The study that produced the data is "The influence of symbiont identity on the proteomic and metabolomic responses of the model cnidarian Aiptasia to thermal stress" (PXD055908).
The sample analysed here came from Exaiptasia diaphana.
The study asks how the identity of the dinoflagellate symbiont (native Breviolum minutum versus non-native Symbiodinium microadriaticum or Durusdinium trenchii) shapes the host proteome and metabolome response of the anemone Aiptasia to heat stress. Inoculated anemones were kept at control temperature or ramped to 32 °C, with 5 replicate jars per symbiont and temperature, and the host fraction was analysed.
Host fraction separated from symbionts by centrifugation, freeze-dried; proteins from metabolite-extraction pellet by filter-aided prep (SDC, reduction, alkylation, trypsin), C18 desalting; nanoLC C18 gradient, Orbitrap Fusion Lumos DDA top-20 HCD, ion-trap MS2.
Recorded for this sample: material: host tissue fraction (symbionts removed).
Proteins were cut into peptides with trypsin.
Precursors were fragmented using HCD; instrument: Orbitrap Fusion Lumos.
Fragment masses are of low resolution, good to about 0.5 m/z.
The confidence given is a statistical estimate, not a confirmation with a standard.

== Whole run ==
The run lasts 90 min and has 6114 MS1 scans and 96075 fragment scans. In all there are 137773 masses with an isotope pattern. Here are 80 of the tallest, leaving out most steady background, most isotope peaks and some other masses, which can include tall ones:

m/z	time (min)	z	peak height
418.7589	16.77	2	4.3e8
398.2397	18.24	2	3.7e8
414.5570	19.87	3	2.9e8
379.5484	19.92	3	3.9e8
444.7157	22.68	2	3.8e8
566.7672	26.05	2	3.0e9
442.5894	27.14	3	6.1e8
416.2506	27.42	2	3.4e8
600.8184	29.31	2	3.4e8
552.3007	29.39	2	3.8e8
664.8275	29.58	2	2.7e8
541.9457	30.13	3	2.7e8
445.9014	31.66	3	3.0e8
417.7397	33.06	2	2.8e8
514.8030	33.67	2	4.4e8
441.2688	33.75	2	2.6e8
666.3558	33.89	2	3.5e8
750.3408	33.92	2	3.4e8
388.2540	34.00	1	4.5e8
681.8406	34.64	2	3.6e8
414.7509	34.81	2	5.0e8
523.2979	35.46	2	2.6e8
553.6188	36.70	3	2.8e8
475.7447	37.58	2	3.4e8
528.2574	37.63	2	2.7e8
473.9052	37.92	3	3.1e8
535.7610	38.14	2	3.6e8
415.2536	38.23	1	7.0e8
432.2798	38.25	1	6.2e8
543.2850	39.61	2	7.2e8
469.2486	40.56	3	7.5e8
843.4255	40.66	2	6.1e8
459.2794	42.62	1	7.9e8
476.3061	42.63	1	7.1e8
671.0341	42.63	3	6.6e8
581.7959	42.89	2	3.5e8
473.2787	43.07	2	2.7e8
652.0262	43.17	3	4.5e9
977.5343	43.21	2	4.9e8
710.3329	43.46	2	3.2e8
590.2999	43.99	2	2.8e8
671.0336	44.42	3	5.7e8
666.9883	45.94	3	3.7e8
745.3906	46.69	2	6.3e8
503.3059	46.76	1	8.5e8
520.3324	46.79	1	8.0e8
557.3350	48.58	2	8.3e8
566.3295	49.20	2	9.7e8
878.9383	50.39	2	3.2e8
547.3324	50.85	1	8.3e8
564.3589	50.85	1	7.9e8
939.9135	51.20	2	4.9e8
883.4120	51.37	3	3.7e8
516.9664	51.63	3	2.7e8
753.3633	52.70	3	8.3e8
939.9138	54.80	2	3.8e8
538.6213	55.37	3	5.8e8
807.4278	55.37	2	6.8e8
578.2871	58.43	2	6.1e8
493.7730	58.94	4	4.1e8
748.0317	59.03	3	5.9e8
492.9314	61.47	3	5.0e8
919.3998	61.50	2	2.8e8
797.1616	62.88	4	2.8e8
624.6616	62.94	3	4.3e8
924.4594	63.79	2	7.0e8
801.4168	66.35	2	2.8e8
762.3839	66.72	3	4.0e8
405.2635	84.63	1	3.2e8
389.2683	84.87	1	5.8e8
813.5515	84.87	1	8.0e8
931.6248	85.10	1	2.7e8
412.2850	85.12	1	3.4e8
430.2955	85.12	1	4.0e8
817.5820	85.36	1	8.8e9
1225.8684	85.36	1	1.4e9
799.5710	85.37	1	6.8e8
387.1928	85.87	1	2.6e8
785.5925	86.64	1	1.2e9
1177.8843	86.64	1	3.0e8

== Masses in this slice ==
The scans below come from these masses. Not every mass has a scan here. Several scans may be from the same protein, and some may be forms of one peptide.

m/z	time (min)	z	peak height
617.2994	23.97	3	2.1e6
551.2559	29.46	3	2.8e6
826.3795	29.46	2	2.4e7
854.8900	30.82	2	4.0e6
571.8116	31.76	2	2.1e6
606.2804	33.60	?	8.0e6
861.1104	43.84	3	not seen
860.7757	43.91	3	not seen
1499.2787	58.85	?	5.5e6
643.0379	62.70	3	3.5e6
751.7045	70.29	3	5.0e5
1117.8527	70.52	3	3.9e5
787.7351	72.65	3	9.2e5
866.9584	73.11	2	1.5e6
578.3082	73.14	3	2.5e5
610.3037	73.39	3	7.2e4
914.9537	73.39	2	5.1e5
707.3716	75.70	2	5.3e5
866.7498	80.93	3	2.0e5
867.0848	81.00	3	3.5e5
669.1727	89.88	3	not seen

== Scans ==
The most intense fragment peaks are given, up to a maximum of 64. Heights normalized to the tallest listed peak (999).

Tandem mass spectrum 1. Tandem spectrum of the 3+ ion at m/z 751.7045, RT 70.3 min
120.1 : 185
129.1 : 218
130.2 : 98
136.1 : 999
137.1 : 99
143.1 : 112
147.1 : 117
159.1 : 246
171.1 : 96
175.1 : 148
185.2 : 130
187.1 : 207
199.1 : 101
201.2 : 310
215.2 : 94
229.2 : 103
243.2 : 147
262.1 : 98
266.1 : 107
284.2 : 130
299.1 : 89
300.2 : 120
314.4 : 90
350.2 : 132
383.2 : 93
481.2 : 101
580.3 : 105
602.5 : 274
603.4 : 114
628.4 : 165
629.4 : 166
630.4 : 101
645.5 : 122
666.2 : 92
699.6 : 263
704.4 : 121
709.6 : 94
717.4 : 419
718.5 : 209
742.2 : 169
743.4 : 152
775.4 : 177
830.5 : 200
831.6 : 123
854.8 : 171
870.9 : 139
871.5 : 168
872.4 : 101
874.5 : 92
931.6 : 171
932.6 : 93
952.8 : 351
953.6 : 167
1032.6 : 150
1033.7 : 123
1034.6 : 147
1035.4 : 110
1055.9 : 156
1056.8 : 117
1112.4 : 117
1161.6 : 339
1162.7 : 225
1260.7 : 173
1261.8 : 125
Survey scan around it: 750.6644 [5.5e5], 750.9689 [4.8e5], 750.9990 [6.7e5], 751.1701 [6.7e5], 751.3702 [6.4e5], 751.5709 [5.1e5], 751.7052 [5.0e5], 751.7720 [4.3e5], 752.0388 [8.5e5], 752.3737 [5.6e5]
Marked peaks: 136.1 imm Y | 159.1 a2 | 175.1 y1 | 187.1 b2 | 350.2 b3 | 602.5 y5 or b10-H2O++ | 699.6 y12++ | 717.4 y6 | 718.5 y6 isotope | 830.5 y7 | 831.6 y7 isotope | 870.9 y15++ | 931.6 y8 | 932.6 y8 isotope | 952.8 y16++ | 1032.6 y9 | 1033.7 y9 isotope | 1161.6 y10 | 1162.7 y10 isotope | 1260.7 y11 | 1261.8 y11 isotope
Best match: DAYYTLEHVETTLDSLQVR
Confidence in the match: confident, 99%
Protein: Ammonium transporter AmtB-like domain-containing protein (A0A913WSK5)

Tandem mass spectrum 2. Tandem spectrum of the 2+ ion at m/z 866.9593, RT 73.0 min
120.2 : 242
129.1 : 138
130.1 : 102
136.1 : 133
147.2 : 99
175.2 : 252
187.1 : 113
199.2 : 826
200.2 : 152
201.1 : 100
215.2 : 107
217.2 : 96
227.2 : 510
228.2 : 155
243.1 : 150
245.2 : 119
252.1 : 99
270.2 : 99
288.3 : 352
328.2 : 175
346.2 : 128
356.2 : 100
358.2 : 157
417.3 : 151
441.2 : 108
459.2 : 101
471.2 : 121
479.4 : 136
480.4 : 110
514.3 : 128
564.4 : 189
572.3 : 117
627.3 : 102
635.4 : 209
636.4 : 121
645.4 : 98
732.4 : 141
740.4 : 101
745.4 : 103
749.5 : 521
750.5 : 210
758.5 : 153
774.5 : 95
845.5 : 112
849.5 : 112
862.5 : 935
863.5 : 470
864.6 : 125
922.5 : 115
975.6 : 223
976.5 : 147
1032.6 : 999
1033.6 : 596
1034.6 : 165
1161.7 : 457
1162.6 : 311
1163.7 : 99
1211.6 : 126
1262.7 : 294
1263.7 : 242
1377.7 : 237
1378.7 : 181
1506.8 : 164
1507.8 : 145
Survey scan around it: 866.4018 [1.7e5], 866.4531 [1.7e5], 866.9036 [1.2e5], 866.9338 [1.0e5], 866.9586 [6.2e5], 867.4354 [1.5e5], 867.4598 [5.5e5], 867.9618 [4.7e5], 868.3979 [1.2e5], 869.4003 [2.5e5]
Marked peaks: 120.2 imm F | 175.2 y1 | 199.2 a2 | 227.2 b2 | 270.2 y2-H2O | 288.3 y2 | 356.2 b3 | 417.3 y3 | 471.2 b4 | 564.4 y4 | 572.3 b5 | 635.4 y5 | 732.4 y6-NH3 | 740.4 b7-H2O | 749.5 y6 | 750.5 y6 isotope | 758.5 b7 | 845.5 y7-NH3 | 862.5 y7 | 863.5 y7 isotope | 975.6 y8 | 976.5 y8 isotope | 1032.6 y9 | 1033.6 y9 isotope | 1161.7 y10 | 1162.6 y10 isotope | 1262.7 y11 | 1263.7 y11 isotope | 1377.7 y12 | 1378.7 y12 isotope | 1506.8 y13 | 1507.8 y13 isotope
Best match: LLEDTEGILNAFEIR
Confidence in the match: confident, 99%
Protein: Rho guanine nucleotide exchange factor 7-like (A0A913YKA7)

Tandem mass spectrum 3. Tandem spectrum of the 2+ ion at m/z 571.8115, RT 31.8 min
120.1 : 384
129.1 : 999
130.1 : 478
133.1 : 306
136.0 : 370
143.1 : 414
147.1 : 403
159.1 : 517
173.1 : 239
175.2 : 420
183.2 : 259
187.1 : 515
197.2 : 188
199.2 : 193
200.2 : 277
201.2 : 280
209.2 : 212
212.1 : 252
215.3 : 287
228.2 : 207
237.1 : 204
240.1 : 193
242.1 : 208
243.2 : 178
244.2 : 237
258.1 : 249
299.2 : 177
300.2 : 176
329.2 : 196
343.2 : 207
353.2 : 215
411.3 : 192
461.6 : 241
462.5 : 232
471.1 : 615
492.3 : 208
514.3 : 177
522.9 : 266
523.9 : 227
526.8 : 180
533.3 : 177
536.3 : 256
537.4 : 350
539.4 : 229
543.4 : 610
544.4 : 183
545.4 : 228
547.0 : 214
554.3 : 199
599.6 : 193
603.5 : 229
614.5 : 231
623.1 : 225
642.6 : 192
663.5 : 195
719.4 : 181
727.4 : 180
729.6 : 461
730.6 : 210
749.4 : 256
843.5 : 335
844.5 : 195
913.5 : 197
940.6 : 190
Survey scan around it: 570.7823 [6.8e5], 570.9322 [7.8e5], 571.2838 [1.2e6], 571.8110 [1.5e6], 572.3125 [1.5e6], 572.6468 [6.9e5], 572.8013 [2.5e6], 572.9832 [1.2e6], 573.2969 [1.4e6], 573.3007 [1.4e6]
Marked peaks: 175.2 y1 or a2 | 215.3 y2-NH3 | 471.1 y9++ | 543.4 y5 | 544.4 y5 isotope | 642.6 y6 | 729.6 y7 | 730.6 y7 isotope | 843.5 y8 | 844.5 y8 isotope | 940.6 y9
Best match: SDPNSVLVVGR
Confidence in the match: likely, 80%
Protein: Golgi resident protein GCP60 (A0A913WVV4), if the peptide is right

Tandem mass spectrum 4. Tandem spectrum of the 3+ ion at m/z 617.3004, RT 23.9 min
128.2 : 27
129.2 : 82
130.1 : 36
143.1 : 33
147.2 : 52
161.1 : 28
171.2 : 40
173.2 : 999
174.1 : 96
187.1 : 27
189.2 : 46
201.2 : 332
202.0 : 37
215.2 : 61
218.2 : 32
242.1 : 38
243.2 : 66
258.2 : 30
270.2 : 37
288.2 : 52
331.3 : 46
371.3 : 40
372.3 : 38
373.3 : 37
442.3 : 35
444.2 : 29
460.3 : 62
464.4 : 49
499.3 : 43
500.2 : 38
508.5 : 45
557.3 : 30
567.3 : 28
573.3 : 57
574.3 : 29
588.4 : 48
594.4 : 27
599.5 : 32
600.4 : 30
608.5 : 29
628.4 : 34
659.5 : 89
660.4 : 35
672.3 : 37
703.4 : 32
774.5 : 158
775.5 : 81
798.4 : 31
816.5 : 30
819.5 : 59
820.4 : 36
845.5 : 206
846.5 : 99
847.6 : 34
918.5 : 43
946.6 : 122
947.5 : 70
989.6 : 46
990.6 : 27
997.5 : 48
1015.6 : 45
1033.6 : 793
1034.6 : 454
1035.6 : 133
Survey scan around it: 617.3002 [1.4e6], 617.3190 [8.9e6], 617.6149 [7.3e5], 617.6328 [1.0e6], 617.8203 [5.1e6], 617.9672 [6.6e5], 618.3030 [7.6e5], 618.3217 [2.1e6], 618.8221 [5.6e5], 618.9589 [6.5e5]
Marked peaks: none made
Best match: unassigned

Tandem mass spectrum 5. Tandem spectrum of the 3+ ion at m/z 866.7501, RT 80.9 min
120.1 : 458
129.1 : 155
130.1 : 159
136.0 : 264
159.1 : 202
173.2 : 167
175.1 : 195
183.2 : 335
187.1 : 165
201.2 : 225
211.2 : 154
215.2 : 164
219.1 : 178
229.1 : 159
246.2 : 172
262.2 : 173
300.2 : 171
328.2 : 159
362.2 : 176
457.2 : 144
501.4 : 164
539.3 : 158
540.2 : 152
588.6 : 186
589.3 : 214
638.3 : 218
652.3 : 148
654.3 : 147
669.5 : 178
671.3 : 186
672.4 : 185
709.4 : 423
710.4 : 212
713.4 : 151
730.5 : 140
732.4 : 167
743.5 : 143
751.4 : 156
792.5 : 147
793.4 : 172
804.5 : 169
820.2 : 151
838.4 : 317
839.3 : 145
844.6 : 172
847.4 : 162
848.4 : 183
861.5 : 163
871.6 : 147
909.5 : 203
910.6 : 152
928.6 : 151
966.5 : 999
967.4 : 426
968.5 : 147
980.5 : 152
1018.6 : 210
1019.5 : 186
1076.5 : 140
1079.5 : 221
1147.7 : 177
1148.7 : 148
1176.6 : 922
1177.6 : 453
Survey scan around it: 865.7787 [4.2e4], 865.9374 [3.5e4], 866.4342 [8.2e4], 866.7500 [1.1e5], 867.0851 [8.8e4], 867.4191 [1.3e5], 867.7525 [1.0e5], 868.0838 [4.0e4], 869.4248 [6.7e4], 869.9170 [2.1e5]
Marked peaks: 120.1 imm F | 136.0 imm Y | 175.1 y1 | 219.1 a2 | 229.1 b2-H2O | 262.2 y2 | 362.2 b3 | 638.3 b5 | 652.3 y5 | 709.4 y6 | 710.4 y6 isotope | 751.4 b6 | 838.4 y7 | 839.3 y7 isotope | 848.4 b7-NH3 | 909.5 y8 | 910.6 y8 isotope | 966.5 y9 | 967.4 y9 isotope | 980.5 b8 | 1076.5 b9-NH3 | 1079.5 y10 | 1176.6 y11 or y21++
Best match: VFDYILNDLTDLPIGAEGC(cam)TESR
Confidence in the match: confident, 99%
Protein: PABS domain-containing protein (A0A913Y483)

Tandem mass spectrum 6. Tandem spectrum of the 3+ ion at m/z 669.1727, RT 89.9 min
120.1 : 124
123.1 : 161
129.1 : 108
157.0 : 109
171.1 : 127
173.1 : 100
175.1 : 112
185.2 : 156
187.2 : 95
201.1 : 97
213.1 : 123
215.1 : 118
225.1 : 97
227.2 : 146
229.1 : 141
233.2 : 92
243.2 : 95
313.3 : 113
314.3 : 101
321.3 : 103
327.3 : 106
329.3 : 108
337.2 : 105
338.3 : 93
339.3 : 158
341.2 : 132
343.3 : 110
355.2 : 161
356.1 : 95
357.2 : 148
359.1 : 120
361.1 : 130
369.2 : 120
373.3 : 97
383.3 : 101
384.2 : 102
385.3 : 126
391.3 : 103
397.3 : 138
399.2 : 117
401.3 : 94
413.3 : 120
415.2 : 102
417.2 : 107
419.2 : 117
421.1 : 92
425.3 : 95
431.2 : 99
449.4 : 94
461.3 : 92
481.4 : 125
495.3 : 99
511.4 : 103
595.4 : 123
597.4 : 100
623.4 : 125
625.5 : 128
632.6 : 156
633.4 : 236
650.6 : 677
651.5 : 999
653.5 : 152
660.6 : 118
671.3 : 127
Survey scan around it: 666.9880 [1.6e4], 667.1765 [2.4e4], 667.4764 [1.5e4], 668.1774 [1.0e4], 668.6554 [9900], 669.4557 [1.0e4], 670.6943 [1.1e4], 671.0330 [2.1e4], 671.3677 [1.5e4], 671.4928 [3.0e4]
Marked peaks: none made
Best match: no reliable match

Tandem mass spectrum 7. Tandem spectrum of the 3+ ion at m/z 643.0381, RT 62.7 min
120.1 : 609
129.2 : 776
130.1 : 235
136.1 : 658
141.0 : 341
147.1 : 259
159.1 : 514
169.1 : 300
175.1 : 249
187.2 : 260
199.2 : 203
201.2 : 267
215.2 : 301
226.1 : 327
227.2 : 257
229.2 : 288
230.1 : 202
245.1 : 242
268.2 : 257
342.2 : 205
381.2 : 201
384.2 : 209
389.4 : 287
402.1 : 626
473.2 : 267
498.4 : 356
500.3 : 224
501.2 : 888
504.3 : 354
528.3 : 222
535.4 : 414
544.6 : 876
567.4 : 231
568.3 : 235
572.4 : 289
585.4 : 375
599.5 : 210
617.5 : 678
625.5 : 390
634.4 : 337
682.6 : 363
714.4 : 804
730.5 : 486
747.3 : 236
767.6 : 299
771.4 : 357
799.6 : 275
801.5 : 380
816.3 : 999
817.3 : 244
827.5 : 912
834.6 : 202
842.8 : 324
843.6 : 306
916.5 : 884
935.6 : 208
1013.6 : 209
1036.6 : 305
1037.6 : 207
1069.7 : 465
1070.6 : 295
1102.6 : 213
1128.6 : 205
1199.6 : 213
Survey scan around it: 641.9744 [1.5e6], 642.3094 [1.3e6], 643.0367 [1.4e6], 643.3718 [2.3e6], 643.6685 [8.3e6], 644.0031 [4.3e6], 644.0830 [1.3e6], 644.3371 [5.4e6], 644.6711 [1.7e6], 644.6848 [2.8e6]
Marked peaks: 120.1 imm F | 129.2 b2 | 175.1 y1 | 226.1 b3 | 384.2 y10+++ | 544.6 y15+++ | 568.3 y16+++ | 634.4 y5 | 682.6 y12++ | 747.3 y6 | 767.6 y14++ | 816.3 y15++ | 834.6 y7 | 935.6 y8 | 1036.6 y9 | 1037.6 y9 isotope
Best match: GAPAPGILTLTTSLSKPFR
Confidence in the match: confident, 99%
Protein: Rho guanine nucleotide exchange factor 7-like (A0A913YKA7)

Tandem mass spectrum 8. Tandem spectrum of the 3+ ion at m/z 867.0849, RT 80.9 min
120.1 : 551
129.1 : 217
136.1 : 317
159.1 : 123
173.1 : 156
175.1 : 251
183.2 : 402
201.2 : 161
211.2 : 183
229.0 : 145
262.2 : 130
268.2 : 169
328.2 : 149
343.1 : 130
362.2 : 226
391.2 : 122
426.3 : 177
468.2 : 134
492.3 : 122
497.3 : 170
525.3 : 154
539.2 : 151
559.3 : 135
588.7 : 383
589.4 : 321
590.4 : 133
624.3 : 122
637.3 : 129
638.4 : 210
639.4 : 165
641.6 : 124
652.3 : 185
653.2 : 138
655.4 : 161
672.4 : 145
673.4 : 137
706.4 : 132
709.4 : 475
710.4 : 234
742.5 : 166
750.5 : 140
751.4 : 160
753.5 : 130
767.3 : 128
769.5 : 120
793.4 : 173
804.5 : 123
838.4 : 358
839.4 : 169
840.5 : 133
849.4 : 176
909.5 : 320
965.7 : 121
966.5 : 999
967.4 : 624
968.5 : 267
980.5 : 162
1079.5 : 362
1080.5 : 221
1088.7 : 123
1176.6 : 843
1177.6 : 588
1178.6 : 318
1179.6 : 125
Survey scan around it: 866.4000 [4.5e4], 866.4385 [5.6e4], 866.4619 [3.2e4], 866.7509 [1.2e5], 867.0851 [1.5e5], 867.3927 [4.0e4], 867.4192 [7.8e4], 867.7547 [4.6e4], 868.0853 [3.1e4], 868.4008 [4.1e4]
Marked peaks: 120.1 imm F | 136.1 imm Y | 175.1 y1 | 262.2 y2 | 362.2 b3 | 391.2 y3 | 492.3 y4 | 497.3 a4 | 525.3 b4 | 588.7 y11++ | 638.4 b5 | 652.3 y5 | 655.4 b11++ | 709.4 y6 | 710.4 y6 isotope | 751.4 b6 | 753.5 y14++ | 838.4 y7 | 839.4 y7 isotope | 909.5 y8 | 966.5 y9 | 967.4 y9 isotope | 980.5 b8 | 1079.5 y10 | 1080.5 y10 isotope | 1176.6 y11 or y21++
Best match: VFDYILNDLTDLPIGAEGC(cam)TESR as its M+1 isotope
Confidence in the match: confident, 99%
Protein: PABS domain-containing protein (A0A913Y483)

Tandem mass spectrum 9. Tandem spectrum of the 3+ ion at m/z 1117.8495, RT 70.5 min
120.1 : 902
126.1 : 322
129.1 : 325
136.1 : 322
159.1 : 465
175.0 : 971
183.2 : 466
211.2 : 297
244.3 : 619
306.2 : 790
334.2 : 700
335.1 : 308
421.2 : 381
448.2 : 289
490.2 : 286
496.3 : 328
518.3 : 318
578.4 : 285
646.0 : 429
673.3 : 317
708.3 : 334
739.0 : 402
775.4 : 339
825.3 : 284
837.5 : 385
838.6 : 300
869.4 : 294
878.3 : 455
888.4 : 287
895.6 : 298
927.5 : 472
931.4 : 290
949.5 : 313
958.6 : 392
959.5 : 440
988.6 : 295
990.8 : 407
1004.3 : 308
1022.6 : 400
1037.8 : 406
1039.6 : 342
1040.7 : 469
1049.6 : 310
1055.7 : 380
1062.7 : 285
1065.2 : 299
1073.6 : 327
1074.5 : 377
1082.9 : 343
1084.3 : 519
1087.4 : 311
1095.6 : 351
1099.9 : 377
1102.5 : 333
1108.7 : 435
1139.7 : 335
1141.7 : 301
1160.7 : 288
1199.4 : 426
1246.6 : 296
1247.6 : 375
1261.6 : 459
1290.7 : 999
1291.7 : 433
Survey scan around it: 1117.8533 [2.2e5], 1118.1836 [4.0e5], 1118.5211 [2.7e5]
Marked peaks: 120.1 imm F | 129.1 y1-H2O | 136.1 imm Y | 159.1 imm W | 211.2 b3++ | 306.2 a2 | 334.2 b2 | 421.2 b3 | 448.2 y4 | 708.3 y6 | 825.3 y14-H2O++ | 837.5 y7 | 878.3 y15++ | 1055.7 y18++ | 1062.7 y9-NH3 | 1084.3 y19++ | 1141.7 y20++ | 1199.4 y21++ | 1290.7 y11 | 1291.7 y11 isotope
Best match: FWSNGYTVDDGELLSFDDPNNKEFLDSVK
Confidence in the match: probable, 90%
Protein: NSFL1 cofactor p47 (A0A913WUJ5)

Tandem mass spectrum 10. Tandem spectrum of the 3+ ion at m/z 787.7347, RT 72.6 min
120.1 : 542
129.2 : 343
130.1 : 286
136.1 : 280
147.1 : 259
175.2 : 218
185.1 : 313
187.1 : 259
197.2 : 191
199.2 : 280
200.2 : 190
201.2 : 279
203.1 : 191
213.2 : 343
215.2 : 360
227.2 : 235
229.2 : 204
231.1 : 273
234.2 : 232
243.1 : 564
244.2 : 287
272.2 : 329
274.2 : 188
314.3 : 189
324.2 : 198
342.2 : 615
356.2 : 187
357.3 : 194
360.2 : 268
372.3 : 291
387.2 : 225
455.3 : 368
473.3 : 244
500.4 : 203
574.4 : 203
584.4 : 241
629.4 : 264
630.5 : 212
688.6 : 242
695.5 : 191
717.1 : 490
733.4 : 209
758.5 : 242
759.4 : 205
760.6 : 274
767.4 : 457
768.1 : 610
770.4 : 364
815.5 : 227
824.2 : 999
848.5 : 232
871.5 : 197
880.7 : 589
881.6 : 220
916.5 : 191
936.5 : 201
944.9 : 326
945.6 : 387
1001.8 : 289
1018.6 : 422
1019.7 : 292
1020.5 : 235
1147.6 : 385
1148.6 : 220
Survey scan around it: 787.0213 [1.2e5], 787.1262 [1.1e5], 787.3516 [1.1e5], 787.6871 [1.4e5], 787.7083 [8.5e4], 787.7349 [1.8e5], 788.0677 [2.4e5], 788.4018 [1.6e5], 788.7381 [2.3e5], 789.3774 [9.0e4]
Marked peaks: 129.2 y1-H2O | 147.1 y1 | 203.1 a2 | 231.1 b2 | 234.2 y2 | 342.2 b3-H2O | 360.2 b3 | 455.3 b4-H2O | 473.3 b4 | 574.4 y10++ | 688.6 y12++ | 717.1 y13++ | 733.4 y6 | 767.4 y14++ | 824.2 y15++ | 848.5 y7 | 880.7 y16++ | 944.9 y17++ | 1001.8 y18++ | 1018.6 y9 | 1019.7 y9 isotope | 1147.6 y10 | 1148.6 y10 isotope
Best match: ETELEILTGDIEGLDKEELSK
Confidence in the match: confident, 99%
Protein: Rho guanine nucleotide exchange factor 7-like (A0A913YKA7)

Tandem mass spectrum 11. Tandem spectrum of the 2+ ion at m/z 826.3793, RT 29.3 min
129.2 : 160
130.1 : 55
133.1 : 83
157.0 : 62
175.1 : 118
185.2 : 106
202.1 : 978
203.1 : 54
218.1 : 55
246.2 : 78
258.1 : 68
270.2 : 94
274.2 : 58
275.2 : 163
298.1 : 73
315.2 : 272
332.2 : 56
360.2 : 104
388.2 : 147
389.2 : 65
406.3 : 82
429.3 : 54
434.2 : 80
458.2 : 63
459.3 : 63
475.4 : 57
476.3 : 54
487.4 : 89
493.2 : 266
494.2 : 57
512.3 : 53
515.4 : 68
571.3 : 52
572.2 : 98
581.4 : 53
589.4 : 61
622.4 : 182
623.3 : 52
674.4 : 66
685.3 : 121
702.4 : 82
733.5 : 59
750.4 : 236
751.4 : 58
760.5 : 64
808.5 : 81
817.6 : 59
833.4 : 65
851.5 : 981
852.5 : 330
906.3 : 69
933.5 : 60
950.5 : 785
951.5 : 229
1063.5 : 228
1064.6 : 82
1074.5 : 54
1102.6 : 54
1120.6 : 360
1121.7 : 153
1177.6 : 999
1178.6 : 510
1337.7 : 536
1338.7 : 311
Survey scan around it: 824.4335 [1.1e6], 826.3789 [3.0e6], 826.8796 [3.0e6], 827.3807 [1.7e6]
Marked peaks: 175.1 y1 | 185.2 b2-NH3 | 202.1 b2 | 246.2 y2 | 298.1 b3-NH3 | 315.2 b3 | 388.2 y3-H2O | 406.3 y3 | 458.2 b4-NH3 | 493.2 y4 | 494.2 y4 isotope | 515.4 b5-NH3 | 571.3 b6-H2O | 572.2 b6-NH3 | 622.4 y5 | 623.3 y5 isotope | 674.4 a7 | 685.3 b7-NH3 | 702.4 b7 | 733.5 y6-NH3 | 750.4 y6 | 751.4 y6 isotope | 817.6 prec-H2O++ | 833.4 y7-H2O | 851.5 y7 | 852.5 y7 isotope | 933.5 y8-NH3 | 950.5 y8 | 951.5 y8 isotope | 1063.5 y9 | 1064.6 y9 isotope | 1102.6 y10-H2O | 1120.6 y10 | 1121.7 y10 isotope | 1177.6 y11 | 1178.6 y11 isotope | 1337.7 y12 | 1338.7 y12 isotope
Best match: SNIC(cam)GGLVTQESC(cam)AR
Confidence in the match: confident, 99%
Protein: Uncharacterized protein (A0A913XTS9)

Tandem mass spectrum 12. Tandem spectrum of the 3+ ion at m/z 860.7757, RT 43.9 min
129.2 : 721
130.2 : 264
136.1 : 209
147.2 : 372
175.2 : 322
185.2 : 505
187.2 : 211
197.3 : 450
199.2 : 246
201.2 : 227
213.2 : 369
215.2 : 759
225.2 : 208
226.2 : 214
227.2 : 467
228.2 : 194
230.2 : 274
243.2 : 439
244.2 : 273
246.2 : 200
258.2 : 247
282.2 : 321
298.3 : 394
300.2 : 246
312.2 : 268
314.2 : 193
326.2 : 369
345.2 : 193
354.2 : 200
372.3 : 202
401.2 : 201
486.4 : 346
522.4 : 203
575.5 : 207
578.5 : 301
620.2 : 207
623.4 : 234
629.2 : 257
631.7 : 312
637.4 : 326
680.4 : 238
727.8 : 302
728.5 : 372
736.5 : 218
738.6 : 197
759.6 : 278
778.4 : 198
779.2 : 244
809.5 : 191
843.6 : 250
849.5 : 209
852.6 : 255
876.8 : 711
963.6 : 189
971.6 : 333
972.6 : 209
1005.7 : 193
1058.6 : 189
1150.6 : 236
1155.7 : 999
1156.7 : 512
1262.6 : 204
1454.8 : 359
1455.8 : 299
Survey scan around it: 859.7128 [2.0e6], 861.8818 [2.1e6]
Marked peaks: 175.2 y1 | 215.2 a2 | 225.2 b2-H2O | 243.2 b2 | 312.2 b3-H2O | 575.5 y5 | 578.5 y11++ | 629.2 y12++ | 727.8 y14++ | 759.6 y7 | 778.4 y15++ | 876.8 y17++ | 971.6 y9 | 972.6 y9 isotope | 1058.6 y10 | 1155.7 y11 | 1156.7 y11 isotope | 1454.8 y14 | 1455.8 y14 isotope
Best match: EISSSPEVPVTPTTPSPDALSANKR
Confidence in the match: confident, 99%
Protein: Rho guanine nucleotide exchange factor 7-like (A0A913YKA7)

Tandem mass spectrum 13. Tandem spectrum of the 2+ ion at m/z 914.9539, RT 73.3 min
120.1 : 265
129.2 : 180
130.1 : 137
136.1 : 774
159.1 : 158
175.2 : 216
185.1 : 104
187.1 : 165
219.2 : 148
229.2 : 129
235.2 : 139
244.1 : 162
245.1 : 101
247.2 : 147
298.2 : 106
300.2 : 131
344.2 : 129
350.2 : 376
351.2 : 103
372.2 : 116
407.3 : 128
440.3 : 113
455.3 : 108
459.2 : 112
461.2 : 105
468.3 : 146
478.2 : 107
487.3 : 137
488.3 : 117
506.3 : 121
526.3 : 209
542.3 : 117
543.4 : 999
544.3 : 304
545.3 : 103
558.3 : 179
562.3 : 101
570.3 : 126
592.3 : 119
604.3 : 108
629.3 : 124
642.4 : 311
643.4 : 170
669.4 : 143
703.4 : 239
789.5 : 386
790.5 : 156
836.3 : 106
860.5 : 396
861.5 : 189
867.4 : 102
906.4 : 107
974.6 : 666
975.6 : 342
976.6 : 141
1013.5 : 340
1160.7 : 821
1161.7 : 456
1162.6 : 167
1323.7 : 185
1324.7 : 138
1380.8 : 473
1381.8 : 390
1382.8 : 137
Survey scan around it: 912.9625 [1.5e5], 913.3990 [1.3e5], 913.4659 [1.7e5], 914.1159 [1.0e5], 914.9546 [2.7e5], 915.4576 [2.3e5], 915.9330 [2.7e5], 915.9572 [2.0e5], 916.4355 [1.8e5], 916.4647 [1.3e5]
Marked peaks: 120.1 imm F | 136.1 imm Y | 175.2 y1 | 187.1 b2 | 350.2 b3 | 351.2 b3 isotope | 478.2 a5 | 506.3 b5 | 526.3 y5-NH3 | 543.4 y5 | 544.3 y5 isotope | 642.4 y6 | 643.4 y6 isotope | 669.4 b6 | 789.5 y7 | 790.5 y7 isotope | 860.5 y8 | 861.5 y8 isotope | 974.6 y9 | 975.6 y9 isotope | 1160.7 y10 | 1161.7 y10 isotope | 1323.7 y11 | 1324.7 y11 isotope | 1380.8 y12 | 1381.8 y12 isotope
Best match: ADYVGYWNAFVPSALR
Confidence in the match: confident, 99%
Protein: Carboxylesterase type B domain-containing protein (A0A913XMJ7)

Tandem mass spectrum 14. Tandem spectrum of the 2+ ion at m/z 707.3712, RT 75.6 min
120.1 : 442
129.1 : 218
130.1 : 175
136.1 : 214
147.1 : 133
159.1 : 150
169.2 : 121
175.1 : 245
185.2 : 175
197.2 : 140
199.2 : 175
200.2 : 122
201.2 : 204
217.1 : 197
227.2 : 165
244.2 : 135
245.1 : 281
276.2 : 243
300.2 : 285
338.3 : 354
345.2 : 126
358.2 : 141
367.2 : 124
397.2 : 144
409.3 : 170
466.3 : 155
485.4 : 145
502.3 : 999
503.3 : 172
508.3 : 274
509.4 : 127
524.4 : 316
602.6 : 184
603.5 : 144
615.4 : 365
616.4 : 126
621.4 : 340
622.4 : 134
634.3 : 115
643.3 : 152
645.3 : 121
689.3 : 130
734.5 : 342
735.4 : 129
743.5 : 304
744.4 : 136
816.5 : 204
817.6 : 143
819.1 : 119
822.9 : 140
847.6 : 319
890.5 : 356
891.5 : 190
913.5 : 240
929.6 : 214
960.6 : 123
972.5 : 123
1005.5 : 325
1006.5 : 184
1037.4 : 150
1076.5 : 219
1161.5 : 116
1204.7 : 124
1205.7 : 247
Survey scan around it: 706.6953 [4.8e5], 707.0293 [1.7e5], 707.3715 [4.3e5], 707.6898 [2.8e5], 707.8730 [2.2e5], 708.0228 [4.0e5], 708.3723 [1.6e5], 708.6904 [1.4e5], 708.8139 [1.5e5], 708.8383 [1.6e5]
Marked peaks: 120.1 imm F | 175.1 y1 | 197.2 a2 | 276.2 y2 | 338.3 b3 | 409.3 b4 | 502.3 y4 | 503.3 y4 isotope | 524.4 b5 | 615.4 y5 | 616.4 y5 isotope | 743.5 y6 | 744.4 y6 isotope | 890.5 y7 | 891.5 y7 isotope | 1005.5 y8 | 1006.5 y8 isotope | 1076.5 y9
Best match: (pyro)-QLLADFQLPETR
Confidence in the match: confident, 99%
Protein: PABS domain-containing protein (A0A913Y483)

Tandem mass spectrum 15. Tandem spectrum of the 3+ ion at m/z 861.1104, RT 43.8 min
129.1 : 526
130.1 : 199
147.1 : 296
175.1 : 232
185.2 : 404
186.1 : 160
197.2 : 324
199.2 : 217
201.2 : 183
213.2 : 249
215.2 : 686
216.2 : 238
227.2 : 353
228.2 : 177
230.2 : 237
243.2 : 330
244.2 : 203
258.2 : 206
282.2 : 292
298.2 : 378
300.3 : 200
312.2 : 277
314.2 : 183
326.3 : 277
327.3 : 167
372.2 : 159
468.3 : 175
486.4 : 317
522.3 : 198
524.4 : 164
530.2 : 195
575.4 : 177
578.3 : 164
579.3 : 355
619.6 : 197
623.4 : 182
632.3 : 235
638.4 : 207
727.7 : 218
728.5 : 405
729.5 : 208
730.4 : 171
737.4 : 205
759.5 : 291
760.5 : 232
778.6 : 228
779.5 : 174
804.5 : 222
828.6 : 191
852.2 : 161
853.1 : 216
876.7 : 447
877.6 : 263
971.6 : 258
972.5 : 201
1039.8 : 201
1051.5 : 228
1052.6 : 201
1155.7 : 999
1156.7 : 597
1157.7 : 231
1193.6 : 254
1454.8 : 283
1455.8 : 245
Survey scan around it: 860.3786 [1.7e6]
Marked peaks: 175.1 y1 | 215.2 a2 | 243.2 b2 | 312.2 b3-H2O | 486.4 y9++ | 575.4 y5 | 578.3 y11++ | 759.5 y7 | 778.6 y15++ | 876.7 y17++ | 971.6 y9 | 972.5 y9 isotope | 1155.7 y11 | 1156.7 y11 isotope | 1454.8 y14 | 1455.8 y14 isotope
Best match: EISSSPEVPVTPTTPSPDALSANKR as its M+1 isotope
Confidence in the match: confident, 99%
Protein: Rho guanine nucleotide exchange factor 7-like (A0A913YKA7)

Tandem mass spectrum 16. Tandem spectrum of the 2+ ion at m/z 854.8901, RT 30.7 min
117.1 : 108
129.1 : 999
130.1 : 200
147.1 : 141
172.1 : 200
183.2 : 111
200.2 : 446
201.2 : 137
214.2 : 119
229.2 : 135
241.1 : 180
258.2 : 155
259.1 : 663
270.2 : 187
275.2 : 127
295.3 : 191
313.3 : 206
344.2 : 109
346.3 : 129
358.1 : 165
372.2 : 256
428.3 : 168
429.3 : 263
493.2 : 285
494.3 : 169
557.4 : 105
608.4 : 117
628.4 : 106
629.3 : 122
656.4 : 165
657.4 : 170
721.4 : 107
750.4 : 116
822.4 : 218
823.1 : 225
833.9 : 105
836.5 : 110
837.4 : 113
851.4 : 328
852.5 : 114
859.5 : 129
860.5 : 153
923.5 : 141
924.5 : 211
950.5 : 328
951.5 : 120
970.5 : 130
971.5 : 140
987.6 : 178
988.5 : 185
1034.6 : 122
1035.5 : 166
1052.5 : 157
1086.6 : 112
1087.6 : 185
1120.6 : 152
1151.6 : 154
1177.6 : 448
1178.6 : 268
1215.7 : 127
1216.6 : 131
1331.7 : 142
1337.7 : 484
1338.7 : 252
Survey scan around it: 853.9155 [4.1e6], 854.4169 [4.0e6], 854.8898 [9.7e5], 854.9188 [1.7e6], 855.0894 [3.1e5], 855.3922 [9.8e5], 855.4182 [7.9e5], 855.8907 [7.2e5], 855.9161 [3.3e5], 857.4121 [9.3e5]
Against scan 11, this peptide measures about 57.02 Da heavier. The peaks in common include that scan's y4, y6, y7, y8, y10, y11 and y12. Shifted by that mass: that scan's b2 to 259.1, b3 to 372.2.
Marked peaks: 117.1 a1 | 229.2 y2-NH3 | 241.1 b2-H2O | 259.1 b2 | 344.2 a3 | 372.2 b3 | 493.2 y4 | 629.3 b6-NH3 | 750.4 y6 | 851.4 y7 | 852.5 y7 isotope | 950.5 y8 | 951.5 y8 isotope | 1087.6 b10 | 1120.6 y10 | 1177.6 y11 | 1178.6 y11 isotope | 1216.6 b11 | 1337.7 y12 | 1338.7 y12 isotope
Best match: (cam)-SNIC(cam)GGLVTQESC(cam)AR
Confidence in the match: likely, 70%
Protein: Uncharacterized protein (A0A913XTS9), if the peptide is right

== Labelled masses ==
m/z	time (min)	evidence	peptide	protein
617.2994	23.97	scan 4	unknown	-
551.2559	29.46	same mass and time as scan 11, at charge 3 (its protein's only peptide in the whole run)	SNIC(cam)GGLVTQESC(cam)AR	Uncharacterized protein (A0A913XTS9) (rests on one peptide)
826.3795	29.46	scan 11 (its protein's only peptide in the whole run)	SNIC(cam)GGLVTQESC(cam)AR	Uncharacterized protein (A0A913XTS9) (rests on one peptide)
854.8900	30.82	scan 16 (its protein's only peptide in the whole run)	(cam)-SNIC(cam)GGLVTQESC(cam)AR (uncertain)	Uncharacterized protein (A0A913XTS9), if the peptide is right (rests on one peptide)
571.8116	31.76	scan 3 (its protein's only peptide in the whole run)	SDPNSVLVVGR (uncertain)	Golgi resident protein GCP60 (A0A913WVV4), if the peptide is right (rests on one peptide)
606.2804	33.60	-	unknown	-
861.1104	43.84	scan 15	EISSSPEVPVTPTTPSPDALSANKR as its M+1 isotope	Rho guanine nucleotide exchange factor 7-like (A0A913YKA7)
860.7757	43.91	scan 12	EISSSPEVPVTPTTPSPDALSANKR	Rho guanine nucleotide exchange factor 7-like (A0A913YKA7)
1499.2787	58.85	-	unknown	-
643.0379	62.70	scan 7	GAPAPGILTLTTSLSKPFR	Rho guanine nucleotide exchange factor 7-like (A0A913YKA7)
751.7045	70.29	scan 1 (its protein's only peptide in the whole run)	DAYYTLEHVETTLDSLQVR	Ammonium transporter AmtB-like domain-containing protein (A0A913WSK5) (rests on one peptide)
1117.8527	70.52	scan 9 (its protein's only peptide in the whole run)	FWSNGYTVDDGELLSFDDPNNKEFLDSVK	NSFL1 cofactor p47 (A0A913WUJ5) (rests on one peptide)
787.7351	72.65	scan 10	ETELEILTGDIEGLDKEELSK	Rho guanine nucleotide exchange factor 7-like (A0A913YKA7)
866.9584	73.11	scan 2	LLEDTEGILNAFEIR	Rho guanine nucleotide exchange factor 7-like (A0A913YKA7)
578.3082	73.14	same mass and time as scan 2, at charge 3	LLEDTEGILNAFEIR	Rho guanine nucleotide exchange factor 7-like (A0A913YKA7)
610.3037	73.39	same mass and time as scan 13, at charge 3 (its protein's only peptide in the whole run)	ADYVGYWNAFVPSALR	Carboxylesterase type B domain-containing protein (A0A913XMJ7) (rests on one peptide)
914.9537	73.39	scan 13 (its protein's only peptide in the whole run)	ADYVGYWNAFVPSALR	Carboxylesterase type B domain-containing protein (A0A913XMJ7) (rests on one peptide)
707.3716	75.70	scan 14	(pyro)-QLLADFQLPETR	PABS domain-containing protein (A0A913Y483)
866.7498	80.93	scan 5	VFDYILNDLTDLPIGAEGC(cam)TESR	PABS domain-containing protein (A0A913Y483)
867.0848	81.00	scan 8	VFDYILNDLTDLPIGAEGC(cam)TESR as its M+1 isotope	PABS domain-containing protein (A0A913Y483)
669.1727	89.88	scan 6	unknown	-

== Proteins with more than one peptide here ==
- Scans 2, 7, 10, 12 and 15: 4 peptides of Rho guanine nucleotide exchange factor 7-like (A0A913YKA7). These scans cover residues 212-236, 361-379, 427-447 and 505-519 of its 888 residues.
- Scans 5, 8 and 14: 2 peptides of PABS domain-containing protein (A0A913Y483). These scans cover residues 5-16 and 273-295 of its 368 residues.